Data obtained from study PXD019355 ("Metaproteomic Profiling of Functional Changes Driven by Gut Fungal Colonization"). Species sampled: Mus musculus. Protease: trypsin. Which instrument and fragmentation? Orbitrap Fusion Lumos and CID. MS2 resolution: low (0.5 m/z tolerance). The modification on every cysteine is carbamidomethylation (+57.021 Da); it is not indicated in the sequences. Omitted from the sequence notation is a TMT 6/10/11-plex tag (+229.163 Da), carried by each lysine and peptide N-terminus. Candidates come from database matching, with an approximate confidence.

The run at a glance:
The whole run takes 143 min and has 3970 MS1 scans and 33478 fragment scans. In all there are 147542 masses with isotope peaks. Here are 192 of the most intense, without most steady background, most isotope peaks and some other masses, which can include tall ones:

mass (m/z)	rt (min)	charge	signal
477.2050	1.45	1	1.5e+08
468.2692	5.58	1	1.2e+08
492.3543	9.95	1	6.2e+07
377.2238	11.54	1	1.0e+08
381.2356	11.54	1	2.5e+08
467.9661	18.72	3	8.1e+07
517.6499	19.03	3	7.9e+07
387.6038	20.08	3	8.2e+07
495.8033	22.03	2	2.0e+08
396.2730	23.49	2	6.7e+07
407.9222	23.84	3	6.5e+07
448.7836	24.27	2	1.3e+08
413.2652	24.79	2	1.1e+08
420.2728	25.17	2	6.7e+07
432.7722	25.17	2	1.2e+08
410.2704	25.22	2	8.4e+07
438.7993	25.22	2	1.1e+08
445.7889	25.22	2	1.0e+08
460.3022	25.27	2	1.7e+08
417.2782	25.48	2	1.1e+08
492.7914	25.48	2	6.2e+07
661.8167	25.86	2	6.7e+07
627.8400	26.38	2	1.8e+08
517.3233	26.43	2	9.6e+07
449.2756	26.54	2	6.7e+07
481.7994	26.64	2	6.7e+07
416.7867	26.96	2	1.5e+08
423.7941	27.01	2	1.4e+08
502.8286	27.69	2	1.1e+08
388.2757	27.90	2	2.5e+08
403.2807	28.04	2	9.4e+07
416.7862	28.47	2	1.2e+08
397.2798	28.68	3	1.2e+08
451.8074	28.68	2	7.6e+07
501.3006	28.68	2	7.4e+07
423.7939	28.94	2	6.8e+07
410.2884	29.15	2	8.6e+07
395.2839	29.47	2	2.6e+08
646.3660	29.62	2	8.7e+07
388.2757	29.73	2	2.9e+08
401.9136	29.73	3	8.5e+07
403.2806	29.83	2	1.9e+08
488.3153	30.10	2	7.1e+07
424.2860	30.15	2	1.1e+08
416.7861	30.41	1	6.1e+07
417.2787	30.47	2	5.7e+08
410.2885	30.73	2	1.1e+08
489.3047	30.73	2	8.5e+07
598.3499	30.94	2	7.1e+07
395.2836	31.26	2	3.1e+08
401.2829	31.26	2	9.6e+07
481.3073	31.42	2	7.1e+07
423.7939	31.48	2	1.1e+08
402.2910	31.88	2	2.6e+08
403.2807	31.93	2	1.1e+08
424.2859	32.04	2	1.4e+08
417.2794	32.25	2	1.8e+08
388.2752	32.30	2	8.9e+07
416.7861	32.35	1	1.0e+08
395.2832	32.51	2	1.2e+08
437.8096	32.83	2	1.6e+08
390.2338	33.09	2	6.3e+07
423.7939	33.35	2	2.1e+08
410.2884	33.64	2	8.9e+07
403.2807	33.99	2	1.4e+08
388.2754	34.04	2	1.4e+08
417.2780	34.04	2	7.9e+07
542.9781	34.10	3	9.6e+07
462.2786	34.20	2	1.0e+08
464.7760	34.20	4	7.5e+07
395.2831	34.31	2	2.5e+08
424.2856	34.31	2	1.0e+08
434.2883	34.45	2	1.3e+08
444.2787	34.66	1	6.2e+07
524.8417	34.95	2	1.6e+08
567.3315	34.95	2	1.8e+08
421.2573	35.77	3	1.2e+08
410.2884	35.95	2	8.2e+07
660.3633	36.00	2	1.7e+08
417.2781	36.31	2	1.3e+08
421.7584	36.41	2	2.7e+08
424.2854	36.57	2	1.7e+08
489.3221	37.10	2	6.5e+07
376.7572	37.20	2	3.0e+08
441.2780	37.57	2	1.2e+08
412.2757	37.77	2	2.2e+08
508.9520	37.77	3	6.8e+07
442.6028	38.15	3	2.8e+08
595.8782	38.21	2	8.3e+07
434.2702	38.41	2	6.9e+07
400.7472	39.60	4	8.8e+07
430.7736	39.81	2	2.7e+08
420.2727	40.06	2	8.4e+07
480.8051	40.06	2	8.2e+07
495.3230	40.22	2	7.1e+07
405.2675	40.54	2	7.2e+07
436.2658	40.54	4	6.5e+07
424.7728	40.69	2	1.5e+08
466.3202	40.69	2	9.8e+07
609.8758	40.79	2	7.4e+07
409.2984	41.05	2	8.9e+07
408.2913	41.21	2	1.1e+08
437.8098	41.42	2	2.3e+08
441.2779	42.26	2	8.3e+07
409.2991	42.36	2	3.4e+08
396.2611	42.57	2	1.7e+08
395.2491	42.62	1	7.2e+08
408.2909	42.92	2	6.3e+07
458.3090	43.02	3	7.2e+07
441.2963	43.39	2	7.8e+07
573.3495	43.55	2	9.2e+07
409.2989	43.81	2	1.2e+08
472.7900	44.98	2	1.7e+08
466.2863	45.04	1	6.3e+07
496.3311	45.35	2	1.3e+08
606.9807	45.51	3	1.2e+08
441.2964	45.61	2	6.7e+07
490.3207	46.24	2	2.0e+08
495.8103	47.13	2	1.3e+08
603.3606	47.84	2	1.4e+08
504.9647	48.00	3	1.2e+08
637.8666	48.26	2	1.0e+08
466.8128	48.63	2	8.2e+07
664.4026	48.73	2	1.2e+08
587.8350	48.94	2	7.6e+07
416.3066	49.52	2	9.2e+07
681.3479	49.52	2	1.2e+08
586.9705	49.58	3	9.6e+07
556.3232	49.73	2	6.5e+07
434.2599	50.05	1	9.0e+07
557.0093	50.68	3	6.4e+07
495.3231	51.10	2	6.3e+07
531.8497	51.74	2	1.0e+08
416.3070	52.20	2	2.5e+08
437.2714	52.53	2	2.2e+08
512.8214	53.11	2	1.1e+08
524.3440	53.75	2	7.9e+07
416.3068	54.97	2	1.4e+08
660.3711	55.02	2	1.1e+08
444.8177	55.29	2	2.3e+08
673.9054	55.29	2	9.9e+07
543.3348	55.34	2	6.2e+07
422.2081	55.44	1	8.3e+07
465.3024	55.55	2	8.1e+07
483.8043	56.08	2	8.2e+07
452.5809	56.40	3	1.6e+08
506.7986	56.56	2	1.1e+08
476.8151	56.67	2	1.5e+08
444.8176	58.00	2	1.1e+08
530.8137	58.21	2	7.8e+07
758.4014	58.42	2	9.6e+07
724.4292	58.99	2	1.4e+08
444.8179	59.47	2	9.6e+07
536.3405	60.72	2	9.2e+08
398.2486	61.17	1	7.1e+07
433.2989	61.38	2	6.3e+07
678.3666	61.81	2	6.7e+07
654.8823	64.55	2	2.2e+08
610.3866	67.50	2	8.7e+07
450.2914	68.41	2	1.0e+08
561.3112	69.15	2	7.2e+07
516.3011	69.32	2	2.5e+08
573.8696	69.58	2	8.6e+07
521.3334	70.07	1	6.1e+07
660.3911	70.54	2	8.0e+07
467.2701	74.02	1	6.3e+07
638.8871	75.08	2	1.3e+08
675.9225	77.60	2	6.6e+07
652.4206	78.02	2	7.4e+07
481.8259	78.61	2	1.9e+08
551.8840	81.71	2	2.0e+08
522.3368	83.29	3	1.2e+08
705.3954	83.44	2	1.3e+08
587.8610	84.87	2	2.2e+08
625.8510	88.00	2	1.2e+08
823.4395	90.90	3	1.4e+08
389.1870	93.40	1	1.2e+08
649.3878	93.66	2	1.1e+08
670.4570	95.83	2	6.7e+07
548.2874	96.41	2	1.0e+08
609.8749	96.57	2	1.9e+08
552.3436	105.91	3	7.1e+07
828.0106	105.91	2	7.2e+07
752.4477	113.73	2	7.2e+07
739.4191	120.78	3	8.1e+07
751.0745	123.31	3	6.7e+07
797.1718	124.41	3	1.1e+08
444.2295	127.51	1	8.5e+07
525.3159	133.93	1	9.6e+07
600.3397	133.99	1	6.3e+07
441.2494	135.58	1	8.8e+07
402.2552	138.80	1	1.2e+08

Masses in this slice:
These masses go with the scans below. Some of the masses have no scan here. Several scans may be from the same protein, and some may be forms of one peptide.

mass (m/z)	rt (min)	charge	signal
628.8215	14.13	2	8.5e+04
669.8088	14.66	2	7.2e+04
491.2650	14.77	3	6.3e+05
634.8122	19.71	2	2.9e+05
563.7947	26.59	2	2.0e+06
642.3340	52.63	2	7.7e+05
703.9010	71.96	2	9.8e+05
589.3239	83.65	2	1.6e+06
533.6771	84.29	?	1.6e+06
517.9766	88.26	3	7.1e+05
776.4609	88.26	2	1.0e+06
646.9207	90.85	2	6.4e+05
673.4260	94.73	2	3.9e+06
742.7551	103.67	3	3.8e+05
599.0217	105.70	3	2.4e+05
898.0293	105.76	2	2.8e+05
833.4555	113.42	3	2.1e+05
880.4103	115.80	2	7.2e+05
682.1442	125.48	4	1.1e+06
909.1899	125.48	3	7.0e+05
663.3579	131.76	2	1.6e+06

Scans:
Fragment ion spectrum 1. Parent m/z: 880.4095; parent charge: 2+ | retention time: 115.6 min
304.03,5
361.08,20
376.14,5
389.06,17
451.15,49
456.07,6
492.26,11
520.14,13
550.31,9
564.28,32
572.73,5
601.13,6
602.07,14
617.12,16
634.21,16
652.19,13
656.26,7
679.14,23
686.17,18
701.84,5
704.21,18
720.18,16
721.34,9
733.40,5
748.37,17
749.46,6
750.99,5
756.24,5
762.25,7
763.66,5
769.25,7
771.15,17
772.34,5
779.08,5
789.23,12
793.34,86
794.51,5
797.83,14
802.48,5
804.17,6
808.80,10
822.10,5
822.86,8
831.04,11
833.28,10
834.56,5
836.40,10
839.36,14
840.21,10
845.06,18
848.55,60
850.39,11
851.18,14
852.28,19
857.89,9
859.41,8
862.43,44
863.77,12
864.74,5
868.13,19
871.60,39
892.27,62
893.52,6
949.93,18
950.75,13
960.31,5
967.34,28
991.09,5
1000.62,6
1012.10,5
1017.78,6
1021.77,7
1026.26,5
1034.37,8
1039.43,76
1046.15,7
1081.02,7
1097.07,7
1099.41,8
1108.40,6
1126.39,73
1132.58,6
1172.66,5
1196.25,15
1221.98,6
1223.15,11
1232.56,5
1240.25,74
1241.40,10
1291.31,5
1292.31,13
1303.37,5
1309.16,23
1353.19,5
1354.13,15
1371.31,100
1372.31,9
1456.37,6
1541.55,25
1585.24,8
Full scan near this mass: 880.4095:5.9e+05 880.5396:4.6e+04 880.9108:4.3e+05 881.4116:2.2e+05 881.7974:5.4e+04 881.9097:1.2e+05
Rank 1: no reliable match

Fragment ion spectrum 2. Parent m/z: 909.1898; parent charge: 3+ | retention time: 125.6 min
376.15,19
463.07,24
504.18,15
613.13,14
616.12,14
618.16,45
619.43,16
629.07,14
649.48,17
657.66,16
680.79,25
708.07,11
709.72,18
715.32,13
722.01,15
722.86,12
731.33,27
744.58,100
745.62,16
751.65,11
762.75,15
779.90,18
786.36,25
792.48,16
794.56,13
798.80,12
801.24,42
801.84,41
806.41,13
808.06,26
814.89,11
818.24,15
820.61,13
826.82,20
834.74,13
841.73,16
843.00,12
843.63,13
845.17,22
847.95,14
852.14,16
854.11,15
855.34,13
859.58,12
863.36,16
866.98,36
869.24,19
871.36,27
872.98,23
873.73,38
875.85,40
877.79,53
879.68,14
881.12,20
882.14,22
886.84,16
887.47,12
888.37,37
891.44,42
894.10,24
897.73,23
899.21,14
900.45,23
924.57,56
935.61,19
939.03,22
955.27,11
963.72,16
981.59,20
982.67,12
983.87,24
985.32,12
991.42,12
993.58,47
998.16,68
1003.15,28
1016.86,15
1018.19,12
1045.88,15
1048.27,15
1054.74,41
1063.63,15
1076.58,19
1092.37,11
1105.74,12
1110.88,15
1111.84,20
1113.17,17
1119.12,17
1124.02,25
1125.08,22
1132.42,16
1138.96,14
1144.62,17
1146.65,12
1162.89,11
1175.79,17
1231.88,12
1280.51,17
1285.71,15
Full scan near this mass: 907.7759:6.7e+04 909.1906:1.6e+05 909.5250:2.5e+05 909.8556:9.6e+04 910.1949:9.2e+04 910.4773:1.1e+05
Rank 1: GKPYLTLEQLMDFINQK
ID confidence: 0.99
Source protein: 1-phosphatidylinositol 4,5-bisphosphate phosphodiesterase beta-3 (Plcb3, P51432)
Explained peaks:
- y1, 376.15
- y2, 504.18
- y3, 618.16
- y8++, 619.43
- b8++, 680.79
- y4, 731.33
- b9++, 744.58
- b10++, 801.24
- b11++, 866.98
- b12++, 924.57
- y6, 993.58
- b13++, 998.16
- b14++, 1054.74
- b15++, 1111.84
- b16++, 1175.79

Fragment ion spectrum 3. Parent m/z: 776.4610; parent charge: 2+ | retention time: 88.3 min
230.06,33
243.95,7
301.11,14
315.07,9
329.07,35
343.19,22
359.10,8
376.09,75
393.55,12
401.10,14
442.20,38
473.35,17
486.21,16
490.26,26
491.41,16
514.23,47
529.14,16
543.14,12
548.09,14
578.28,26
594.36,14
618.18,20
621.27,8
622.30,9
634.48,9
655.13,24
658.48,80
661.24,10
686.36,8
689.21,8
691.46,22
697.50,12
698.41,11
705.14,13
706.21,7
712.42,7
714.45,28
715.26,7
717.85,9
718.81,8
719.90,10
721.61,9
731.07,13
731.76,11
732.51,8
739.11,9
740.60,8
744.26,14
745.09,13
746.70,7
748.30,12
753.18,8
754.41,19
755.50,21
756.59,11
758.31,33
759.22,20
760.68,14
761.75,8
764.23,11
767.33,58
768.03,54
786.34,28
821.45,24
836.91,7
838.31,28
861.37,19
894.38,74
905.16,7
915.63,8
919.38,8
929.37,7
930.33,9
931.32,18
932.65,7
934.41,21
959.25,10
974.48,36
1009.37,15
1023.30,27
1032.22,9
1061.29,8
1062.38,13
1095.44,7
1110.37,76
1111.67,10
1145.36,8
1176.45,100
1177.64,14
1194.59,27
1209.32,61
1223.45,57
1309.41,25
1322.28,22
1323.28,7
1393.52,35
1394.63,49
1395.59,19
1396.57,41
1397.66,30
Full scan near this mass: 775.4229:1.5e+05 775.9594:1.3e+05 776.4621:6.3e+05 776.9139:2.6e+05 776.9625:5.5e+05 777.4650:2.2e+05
Rank 1: VISGQFLSDK
ID confidence: 0.99
Source protein: 1-phosphatidylinositol 4,5-bisphosphate phosphodiesterase beta-3 (Plcb3, P51432)
Explained peaks:
- a1, 301.11
- b1, 329.07
- y1-NH3, 359.10
- y1, 376.09
- b2, 442.20
- b3, 529.14
- y3, 578.28
- y4, 691.46
- b5, 714.45
- b5 13C, 715.26
- prec-H2O++, 767.33
- y5, 838.31
- b6, 861.37
- b7, 974.48
- y7, 1023.30
- b8, 1061.29
- y8, 1110.37
- b9, 1176.45
- b9 13C, 1177.64
- y9, 1223.45

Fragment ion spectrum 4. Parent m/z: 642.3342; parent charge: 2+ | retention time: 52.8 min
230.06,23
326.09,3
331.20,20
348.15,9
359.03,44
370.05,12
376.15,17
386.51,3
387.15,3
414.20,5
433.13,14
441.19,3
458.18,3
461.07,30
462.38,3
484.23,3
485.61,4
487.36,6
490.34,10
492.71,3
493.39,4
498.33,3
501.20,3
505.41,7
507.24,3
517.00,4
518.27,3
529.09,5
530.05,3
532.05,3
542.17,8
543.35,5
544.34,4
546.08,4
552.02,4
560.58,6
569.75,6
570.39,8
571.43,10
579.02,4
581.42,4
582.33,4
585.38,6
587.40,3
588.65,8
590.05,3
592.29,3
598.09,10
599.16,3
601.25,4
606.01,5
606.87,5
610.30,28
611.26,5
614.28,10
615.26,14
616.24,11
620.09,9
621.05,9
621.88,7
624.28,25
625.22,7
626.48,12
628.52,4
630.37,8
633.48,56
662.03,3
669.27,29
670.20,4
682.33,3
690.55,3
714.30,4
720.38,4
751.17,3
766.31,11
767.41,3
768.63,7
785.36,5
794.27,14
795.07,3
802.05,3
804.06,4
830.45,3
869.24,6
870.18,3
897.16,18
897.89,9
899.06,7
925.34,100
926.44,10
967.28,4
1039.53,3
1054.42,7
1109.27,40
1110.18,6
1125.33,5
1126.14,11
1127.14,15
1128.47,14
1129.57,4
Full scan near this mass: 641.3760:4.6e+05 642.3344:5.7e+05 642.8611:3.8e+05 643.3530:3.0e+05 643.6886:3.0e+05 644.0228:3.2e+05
Rank 1: EPNVPMPDR
ID confidence: 0.98
Source protein: 1-phosphatidylinositol 4,5-bisphosphate phosphodiesterase beta-3 (Plcb3, P51432)
Explained peaks:
- a1, 331.20
- b1, 359.03
- y3-NH3, 370.05
- y3, 387.15
- y4, 518.27
- a3, 542.17
- b3, 570.39
- y5-NH3, 598.09
- y5-NH3 13C, 599.16
- y5, 615.26
- prec-H2O++, 633.48
- b4, 669.27
- b4 13C, 670.20
- y6, 714.30
- b5, 766.31
- b5 13C, 767.41
- b6, 897.16
- y8, 925.34
- y8 13C, 926.44
- b8, 1109.27
- b8 13C, 1110.18

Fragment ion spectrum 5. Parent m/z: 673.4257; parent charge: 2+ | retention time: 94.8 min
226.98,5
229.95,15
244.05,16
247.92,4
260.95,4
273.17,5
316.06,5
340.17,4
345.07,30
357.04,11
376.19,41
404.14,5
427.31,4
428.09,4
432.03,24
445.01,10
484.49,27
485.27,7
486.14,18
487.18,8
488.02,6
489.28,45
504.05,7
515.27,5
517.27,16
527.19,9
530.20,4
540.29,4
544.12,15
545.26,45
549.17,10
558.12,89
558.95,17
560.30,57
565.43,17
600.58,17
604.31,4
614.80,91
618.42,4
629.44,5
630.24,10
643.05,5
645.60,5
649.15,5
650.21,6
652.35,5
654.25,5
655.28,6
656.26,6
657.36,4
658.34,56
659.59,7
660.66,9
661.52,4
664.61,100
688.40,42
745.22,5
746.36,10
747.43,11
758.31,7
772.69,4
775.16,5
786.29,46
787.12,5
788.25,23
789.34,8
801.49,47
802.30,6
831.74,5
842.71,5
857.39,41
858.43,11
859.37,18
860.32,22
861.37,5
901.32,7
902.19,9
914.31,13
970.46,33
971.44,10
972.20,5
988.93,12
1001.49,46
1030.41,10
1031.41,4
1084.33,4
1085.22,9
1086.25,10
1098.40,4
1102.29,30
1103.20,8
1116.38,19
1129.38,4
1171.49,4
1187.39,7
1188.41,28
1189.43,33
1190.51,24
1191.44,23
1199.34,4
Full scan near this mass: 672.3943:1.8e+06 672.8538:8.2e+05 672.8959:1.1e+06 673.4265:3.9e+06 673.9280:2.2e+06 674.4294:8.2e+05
Rank 1: DSLLQALK
ID confidence: 0.99
Source protein: Apoptosis-associated speck-like protein containing a CARD (Pycard, Q9EPB4) (or a close relative)
Explained peaks:
- b1, 345.07
- y1, 376.19
- a2, 404.14
- b2, 432.03
- y2, 489.28
- a3, 517.27
- b3-H2O, 527.19
- b3, 545.26
- y3, 560.30
- b4, 658.34
- prec-H2O++, 664.61
- y4, 688.40
- b5, 786.29
- b5 13C, 787.12
- y5, 801.49
- y5 13C, 802.30
- b6, 857.39
- b6 13C, 858.43
- b7, 970.46
- b7 13C, 971.44
- y7, 1001.49

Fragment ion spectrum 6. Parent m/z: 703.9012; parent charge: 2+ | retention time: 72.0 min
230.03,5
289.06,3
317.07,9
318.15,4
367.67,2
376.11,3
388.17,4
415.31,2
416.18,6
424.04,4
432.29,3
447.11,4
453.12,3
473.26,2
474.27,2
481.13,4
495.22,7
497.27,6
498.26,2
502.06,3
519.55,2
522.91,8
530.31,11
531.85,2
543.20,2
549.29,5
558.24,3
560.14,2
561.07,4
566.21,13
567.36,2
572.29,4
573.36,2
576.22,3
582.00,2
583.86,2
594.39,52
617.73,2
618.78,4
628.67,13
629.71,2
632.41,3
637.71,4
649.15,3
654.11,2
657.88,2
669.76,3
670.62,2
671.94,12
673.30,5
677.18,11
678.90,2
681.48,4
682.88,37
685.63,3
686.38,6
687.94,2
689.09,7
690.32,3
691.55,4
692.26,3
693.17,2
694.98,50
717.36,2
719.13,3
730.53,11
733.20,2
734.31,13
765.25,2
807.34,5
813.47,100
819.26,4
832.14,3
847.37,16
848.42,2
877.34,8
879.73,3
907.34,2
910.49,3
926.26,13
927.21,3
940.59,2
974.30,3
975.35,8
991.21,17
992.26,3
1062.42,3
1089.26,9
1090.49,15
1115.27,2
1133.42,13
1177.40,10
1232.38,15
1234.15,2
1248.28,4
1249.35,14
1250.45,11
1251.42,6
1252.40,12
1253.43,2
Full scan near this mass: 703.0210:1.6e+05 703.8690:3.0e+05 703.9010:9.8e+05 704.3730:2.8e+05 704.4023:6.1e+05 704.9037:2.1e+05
Rank 1: SVNFGIQSAVR
ID confidence: 0.99
Source protein: Bone marrow proteoglycan (Prg2, Q61878)
Explained peaks:
- a1, 289.06
- b1, 317.07
- a2, 388.17
- b2, 416.18
- y4, 432.29
- b3, 530.31
- y5-NH3, 543.20
- y5, 560.14
- y6, 673.30
- b4, 677.18
- prec-H2O++, 694.98
- y7, 730.53
- b5, 734.31
- b6, 847.37
- b6 13C, 848.42
- y8, 877.34
- b7, 975.35
- y9, 991.21
- y9 13C, 992.26
- b8, 1062.42
- y10, 1090.49
- b9, 1133.42
- b10, 1232.38

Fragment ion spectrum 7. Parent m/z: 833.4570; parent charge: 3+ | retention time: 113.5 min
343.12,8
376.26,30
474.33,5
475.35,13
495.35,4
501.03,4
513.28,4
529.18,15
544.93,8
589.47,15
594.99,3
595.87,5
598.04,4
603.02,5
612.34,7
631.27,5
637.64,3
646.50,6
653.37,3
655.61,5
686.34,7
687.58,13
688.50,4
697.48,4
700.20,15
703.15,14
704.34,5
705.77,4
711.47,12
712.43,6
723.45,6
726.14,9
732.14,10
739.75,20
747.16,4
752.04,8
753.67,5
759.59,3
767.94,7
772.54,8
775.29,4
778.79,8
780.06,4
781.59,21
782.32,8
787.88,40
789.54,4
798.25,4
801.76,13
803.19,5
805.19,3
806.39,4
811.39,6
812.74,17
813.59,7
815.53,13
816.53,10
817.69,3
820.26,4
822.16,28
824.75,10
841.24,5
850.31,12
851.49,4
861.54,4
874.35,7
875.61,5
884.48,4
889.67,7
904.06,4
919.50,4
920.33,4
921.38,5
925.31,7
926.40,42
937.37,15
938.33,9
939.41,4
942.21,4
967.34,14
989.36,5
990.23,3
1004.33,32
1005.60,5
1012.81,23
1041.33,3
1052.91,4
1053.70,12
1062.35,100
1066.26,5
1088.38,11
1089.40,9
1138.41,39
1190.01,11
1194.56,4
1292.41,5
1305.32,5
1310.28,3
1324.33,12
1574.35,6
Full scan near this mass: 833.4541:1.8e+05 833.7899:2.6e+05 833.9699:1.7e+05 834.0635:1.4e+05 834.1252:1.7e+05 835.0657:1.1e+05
Rank 1: GIIVVYDVTDQESFNNVK
ID confidence: 0.99
Source protein: Ras-related protein Rab-1A (Rab1a, P62821)
Explained peaks:
- y1, 376.26
- y2, 475.35
- b3, 513.28
- b8++, 544.93
- y3, 589.47
- b4, 612.34
- y4-NH3, 686.34
- b5, 711.47
- b5 13C, 712.43
- b12-H2O++, 772.54
- b12++, 781.59
- y12++, 812.74
- b13++, 824.75
- y5, 850.31
- y5 13C, 851.49
- y6-H2O, 919.50
- y6, 937.37
- y6 13C, 938.33
- b16++, 1012.81
- b17++, 1062.35
- y8, 1194.56

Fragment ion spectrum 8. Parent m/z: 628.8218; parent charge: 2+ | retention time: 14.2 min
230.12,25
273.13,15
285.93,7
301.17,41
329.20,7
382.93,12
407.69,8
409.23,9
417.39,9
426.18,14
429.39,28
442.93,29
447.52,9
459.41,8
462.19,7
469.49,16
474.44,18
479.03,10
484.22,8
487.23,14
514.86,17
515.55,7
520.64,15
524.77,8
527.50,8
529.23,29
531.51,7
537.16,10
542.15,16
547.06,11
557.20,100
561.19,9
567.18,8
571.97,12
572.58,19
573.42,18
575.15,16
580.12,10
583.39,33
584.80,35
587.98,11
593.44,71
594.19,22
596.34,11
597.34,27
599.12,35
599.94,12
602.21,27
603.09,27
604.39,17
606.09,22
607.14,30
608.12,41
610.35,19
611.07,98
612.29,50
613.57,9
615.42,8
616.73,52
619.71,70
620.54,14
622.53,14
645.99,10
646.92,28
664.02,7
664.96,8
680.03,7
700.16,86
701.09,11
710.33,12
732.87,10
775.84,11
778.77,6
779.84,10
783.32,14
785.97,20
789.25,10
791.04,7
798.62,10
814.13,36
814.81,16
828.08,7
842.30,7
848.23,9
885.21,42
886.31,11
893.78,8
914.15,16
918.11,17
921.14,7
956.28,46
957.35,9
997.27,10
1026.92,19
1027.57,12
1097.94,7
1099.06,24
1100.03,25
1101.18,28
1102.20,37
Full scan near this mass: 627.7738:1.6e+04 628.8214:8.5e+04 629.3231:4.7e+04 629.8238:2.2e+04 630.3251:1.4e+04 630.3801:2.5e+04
Rank 1: AAGQPCPGGGR
ID confidence: 0.99
Source protein: Bone marrow proteoglycan (Prg2, Q61878)
Explained peaks:
- a1, 273.13
- b1, 301.17
- y4-NH3, 329.20
- y5 or y9++, 442.93
- a4, 529.23
- b4, 557.20
- y6, 603.09
- prec-H2O++, 619.71
- y7, 700.16
- y7 13C, 701.09
- b6, 814.13
- y8, 828.08
- y9, 885.21
- y9 13C, 886.31
- y10, 956.28
- y10 13C, 957.35

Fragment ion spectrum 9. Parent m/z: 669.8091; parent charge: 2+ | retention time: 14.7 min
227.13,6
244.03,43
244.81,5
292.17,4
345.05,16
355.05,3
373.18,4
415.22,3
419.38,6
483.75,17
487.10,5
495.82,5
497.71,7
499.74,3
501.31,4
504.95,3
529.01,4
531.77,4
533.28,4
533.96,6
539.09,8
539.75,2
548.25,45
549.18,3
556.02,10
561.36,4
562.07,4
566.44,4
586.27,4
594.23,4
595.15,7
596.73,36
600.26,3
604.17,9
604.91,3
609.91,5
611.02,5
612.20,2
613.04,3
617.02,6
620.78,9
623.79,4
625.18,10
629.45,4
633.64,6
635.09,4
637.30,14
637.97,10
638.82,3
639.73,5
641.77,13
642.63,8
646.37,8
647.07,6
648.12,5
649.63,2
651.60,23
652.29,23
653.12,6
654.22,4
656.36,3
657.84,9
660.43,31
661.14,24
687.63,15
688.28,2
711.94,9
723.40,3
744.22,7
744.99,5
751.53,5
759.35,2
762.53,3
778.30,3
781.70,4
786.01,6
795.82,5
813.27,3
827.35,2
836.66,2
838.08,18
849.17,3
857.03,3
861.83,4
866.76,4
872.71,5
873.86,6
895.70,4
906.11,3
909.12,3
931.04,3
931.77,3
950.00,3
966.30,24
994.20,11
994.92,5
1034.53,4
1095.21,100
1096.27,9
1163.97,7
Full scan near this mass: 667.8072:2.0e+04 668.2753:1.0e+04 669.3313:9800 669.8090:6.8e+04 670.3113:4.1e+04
Rank 1: DPSGHDQEPQ
ID confidence: 0.99
Source protein: Phosphoglucomutase-like protein 5 (Pgm5, Q8BZF8)
Explained peaks:
- y2, 244.03
- b1, 345.05
- b7++, 483.75
- b3, 529.01
- b8++, 548.25
- b4, 586.27
- b9++, 596.73
- prec-H2O++, 660.43
- b6, 838.08
- b7, 966.30
- y9, 994.20
- b8, 1095.21
- b8 13C, 1096.27

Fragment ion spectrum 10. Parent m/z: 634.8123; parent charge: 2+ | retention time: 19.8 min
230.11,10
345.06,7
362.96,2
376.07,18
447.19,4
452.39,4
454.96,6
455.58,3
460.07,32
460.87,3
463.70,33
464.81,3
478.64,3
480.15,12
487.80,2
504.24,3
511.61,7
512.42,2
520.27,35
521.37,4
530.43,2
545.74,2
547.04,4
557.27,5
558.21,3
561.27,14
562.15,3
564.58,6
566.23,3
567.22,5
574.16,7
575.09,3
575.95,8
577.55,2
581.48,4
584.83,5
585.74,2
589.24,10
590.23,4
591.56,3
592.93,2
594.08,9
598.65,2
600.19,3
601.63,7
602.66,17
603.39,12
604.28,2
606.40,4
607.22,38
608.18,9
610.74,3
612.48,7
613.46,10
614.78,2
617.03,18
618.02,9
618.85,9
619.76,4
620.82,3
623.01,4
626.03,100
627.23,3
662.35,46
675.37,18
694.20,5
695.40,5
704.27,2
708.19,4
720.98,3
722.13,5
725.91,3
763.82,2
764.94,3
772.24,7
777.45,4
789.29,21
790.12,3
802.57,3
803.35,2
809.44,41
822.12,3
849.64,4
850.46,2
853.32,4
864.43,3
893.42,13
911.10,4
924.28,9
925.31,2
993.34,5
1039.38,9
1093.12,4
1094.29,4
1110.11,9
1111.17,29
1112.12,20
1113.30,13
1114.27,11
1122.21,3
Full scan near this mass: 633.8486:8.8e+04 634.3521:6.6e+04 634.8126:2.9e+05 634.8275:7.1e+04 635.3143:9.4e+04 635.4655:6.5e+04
Rank 1: DDSDCAK
ID confidence: 0.99
Source protein: Disintegrin and metalloproteinase domain-containing protein 10 (Adam10, O35598)
Explained peaks:
- b1, 345.06
- y1, 376.07
- y2, 447.19
- b2, 460.07
- b2 13C, 460.87
- y3-H2O, 589.24
- y3, 607.22
- y3 13C, 608.18
- prec-H2O++, 626.03
- b4, 662.35
- y5, 809.44
- b6, 893.42
- y6, 924.28
- y6 13C, 925.31

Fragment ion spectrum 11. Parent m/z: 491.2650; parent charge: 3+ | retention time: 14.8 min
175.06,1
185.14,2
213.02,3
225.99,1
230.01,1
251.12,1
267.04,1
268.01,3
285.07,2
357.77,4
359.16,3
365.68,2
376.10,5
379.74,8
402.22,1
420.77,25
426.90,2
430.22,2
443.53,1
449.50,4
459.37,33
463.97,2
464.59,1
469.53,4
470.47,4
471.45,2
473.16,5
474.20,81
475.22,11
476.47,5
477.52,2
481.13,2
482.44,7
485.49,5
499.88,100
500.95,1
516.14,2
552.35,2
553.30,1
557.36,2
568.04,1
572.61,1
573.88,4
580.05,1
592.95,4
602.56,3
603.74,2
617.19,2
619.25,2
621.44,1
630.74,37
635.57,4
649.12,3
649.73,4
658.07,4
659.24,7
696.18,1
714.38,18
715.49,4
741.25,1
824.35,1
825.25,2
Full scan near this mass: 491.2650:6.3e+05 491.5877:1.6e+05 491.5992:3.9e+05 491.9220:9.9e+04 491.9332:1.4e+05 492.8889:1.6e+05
Rank 1: EDQRPTGGGGLR
ID confidence: 0.99
Source protein: Phosphoglucomutase-like protein 5 (Pgm5, Q8BZF8)
Explained peaks:
- y8++, 357.77
- b1, 359.16
- b4++, 379.74
- y5, 459.37
- b2, 474.20
- b2 13C, 475.22
- y10++, 499.88
- y6, 516.14
- b10++, 592.95
- y8, 714.38
- y8 13C, 715.49

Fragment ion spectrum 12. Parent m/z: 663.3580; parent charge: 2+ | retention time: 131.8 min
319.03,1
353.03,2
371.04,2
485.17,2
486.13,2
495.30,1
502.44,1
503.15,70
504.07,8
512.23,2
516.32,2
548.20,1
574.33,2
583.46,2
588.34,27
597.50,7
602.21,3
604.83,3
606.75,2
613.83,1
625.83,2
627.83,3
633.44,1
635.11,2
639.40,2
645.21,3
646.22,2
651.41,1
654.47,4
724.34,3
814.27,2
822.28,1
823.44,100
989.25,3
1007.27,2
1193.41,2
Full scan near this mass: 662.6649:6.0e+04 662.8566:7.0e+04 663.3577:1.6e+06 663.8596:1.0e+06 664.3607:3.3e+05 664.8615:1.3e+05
Rank 1: LFSFVPSWN
ID confidence: 0.99
Source protein: Apoptosis-associated speck-like protein containing a CARD (Pycard, Q9EPB4)
Explained peaks:
- y2, 319.03
- y4-H2O, 485.17
- y4-NH3, 486.13
- y4, 503.15
- y4 13C, 504.07
- y5, 602.21
- prec-H2O++, 654.47
- b4, 724.34
- b5, 823.44

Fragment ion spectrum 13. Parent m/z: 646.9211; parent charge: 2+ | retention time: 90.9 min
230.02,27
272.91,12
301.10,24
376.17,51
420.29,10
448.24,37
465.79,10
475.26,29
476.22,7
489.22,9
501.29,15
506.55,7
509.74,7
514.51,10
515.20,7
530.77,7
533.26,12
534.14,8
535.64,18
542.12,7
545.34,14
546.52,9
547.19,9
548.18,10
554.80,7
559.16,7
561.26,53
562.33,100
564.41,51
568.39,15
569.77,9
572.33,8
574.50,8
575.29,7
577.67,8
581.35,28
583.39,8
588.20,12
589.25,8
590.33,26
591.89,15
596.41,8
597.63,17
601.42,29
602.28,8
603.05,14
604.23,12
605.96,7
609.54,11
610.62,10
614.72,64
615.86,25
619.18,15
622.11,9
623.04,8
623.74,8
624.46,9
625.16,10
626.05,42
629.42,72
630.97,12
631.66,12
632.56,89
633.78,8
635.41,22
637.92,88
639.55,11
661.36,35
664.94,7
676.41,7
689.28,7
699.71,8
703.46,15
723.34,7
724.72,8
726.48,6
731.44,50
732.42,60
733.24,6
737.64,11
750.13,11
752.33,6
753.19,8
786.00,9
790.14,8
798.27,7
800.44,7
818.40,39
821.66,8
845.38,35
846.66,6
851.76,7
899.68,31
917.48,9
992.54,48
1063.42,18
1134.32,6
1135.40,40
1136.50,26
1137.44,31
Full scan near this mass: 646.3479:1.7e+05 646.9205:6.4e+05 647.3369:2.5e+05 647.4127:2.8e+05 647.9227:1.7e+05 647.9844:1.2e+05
Rank 1: AFLAVSVK
ID confidence: 0.99
Source protein: Bcl-2-like protein 15 (Bcl2l15, Q08ED0)
Explained peaks:
- b1, 301.10
- y1, 376.17
- a2, 420.29
- b2, 448.24
- y2, 475.26
- y2 13C, 476.22
- a3, 533.26
- b3, 561.26
- y3, 562.33
- prec-H2O++, 637.92
- y4, 661.36
- b5, 731.44
- y5, 732.42
- y5 13C, 733.24
- b6-H2O, 800.44
- b6, 818.40
- y6, 845.38
- b7, 917.48
- y7, 992.54

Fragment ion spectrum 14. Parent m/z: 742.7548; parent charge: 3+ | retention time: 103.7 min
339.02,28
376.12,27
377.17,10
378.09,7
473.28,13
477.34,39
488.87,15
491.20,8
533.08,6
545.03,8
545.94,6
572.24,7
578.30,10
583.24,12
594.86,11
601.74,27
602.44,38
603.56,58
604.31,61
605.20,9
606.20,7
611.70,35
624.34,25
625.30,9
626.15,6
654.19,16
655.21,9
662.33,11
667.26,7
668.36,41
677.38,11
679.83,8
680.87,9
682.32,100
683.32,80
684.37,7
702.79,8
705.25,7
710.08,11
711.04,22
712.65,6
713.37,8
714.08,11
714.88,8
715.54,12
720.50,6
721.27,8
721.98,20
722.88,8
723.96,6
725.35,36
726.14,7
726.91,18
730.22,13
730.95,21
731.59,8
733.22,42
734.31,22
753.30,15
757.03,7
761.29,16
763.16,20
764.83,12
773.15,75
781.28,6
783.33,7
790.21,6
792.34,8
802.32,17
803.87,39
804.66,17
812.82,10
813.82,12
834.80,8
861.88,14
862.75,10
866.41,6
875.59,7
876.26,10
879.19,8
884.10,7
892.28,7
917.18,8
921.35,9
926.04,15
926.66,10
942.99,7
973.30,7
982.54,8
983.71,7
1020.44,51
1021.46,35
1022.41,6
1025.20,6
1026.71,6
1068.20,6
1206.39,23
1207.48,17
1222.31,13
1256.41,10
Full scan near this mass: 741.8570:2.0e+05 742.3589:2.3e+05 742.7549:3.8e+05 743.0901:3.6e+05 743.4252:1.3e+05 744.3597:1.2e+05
Rank 1: AAPGGVPLQPQDLEFTK
ID confidence: 0.99
Source protein: Cytochrome b-c1 complex subunit 2, mitochondrial (Uqcrc2, Q9DB77)
Explained peaks:
- y1, 376.12
- y2, 477.34
- y6++, 491.20
- b5, 583.24
- y8++, 604.31
- y3, 624.34
- y3 13C, 625.30
- y9++, 668.36
- b12++, 680.87
- b6, 682.32
- y4, 753.30
- b7-H2O, 761.29
- y11++, 773.15
- y5, 866.41
- b15++, 875.59
- b8, 892.28
- b16++, 926.04
- b9, 1020.44
- b9 13C, 1021.46
- y8, 1206.39
- y8 13C, 1207.48

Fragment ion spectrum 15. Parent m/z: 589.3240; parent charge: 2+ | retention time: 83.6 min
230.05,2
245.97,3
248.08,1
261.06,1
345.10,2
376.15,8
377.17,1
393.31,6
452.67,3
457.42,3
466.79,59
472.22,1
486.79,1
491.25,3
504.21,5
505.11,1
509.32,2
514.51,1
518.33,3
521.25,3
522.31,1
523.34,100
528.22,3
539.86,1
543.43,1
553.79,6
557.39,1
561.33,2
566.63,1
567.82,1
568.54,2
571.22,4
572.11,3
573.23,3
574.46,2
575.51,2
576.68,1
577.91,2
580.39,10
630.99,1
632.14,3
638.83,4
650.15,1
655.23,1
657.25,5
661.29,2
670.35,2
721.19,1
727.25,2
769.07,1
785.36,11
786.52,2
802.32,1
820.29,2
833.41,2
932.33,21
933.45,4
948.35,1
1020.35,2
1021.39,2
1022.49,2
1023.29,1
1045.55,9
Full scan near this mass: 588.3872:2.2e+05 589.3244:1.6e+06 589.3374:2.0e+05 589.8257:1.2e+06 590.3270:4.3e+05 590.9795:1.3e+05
Rank 1: QVAEQFLN
ID confidence: 0.99
Source protein: Cytochrome b-c1 complex subunit 2, mitochondrial (Uqcrc2, Q9DB77)
Explained peaks:
- y2, 245.97
- y3-NH3, 376.15
- y3-NH3 13C, 377.17
- y3, 393.31
- b2, 457.42
- y4-NH3, 504.21
- y4-NH3 13C, 505.11
- y4, 521.25
- y4 13C, 522.31
- b3, 528.22
- prec-H2O++, 580.39
- y5-H2O, 632.14
- b4, 657.25
- b5, 785.36
- b5 13C, 786.52
- b6, 932.33
- b6 13C, 933.45
- b7, 1045.55

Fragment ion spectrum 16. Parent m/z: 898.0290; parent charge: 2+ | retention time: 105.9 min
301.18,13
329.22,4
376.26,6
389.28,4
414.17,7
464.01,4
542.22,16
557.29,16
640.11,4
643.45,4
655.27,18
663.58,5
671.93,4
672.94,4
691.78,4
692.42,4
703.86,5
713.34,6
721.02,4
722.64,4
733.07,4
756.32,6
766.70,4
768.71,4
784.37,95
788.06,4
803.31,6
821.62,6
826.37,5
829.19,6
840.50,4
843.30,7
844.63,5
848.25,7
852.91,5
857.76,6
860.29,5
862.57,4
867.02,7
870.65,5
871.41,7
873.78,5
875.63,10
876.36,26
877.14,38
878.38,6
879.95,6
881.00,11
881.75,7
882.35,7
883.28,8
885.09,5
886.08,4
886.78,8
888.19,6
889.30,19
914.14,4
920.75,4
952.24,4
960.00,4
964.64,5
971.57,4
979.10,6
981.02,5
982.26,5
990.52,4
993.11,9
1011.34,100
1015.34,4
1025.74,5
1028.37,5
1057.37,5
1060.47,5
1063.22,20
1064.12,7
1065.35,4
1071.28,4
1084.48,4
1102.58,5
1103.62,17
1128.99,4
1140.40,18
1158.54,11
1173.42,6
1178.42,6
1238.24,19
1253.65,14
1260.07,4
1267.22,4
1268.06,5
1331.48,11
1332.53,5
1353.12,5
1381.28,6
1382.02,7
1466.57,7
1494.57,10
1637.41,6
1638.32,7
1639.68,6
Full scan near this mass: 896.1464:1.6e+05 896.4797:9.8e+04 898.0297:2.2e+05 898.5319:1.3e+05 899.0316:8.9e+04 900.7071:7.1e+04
Rank 1: ALQLEPPTVVETLR
ID confidence: 0.99
Source protein: 1-phosphatidylinositol 4,5-bisphosphate phosphodiesterase beta-3 (Plcb3, P51432)
Explained peaks:
- b1, 301.18
- y3, 389.28
- b2, 414.17
- b3, 542.22
- b4, 655.27
- a5, 756.32
- b5, 784.37
- y9, 1011.34
- y10, 1140.40
- y11, 1253.65
- y13, 1494.57

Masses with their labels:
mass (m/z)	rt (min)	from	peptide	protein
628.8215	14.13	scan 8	AAGQPCPGGGR	Prg2
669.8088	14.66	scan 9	DPSGHDQEPQ	Pgm5
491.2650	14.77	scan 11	EDQRPTGGGGLR	Pgm5
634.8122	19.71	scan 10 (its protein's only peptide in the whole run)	DDSDCAK	Adam10 (rests on one peptide)
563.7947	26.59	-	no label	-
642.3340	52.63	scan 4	EPNVPMPDR	Plcb3
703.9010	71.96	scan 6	SVNFGIQSAVR	Prg2
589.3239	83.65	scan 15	QVAEQFLN	Uqcrc2
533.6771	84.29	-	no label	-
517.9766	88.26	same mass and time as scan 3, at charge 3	VISGQFLSDK	Plcb3
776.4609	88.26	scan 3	VISGQFLSDK	Plcb3
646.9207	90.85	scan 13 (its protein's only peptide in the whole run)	AFLAVSVK	Bcl2l15 (rests on one peptide)
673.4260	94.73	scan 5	DSLLQALK	Pycard (or a close relative)
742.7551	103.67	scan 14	AAPGGVPLQPQDLEFTK	Uqcrc2
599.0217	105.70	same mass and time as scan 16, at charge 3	ALQLEPPTVVETLR	Plcb3
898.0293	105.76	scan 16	ALQLEPPTVVETLR	Plcb3
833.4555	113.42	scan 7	GIIVVYDVTDQESFNNVK	Rab1a
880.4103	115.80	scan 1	no label	-
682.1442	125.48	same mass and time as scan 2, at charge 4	GKPYLTLEQLMDFINQK	Plcb3
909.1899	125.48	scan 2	GKPYLTLEQLMDFINQK	Plcb3
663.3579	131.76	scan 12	LFSFVPSWN	Pycard

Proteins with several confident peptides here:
- Scans 2, 3, 4 and 16: 4 peptides of 1-phosphatidylinositol 4,5-bisphosphate phosphodiesterase beta-3 (Plcb3, P51432). These scans cover residues 10-23, 237-253, 546-554 and 733-742 of its 1234 residues.
- Scans 5 and 12: 2 peptides of Apoptosis-associated speck-like protein containing a CARD (Pycard, Q9EPB4). These scans cover residues 160-168 and 173-180 of its 193 residues. 1 of the peptides could also come from a close relative.
- Scans 6 and 8: 2 peptides of Bone marrow proteoglycan (Prg2, Q61878). These scans cover residues 141-151 and 187-197 of its 223 residues.
- Scans 9 and 11: 2 peptides of Phosphoglucomutase-like protein 5 (Pgm5, Q8BZF8). These scans cover residues 17-28 and 529-538 of its 567 residues.
- Scans 14 and 15: 2 peptides of Cytochrome b-c1 complex subunit 2, mitochondrial (Uqcrc2, Q9DB77). These scans cover residues 26-42 and 232-239 of its 453 residues.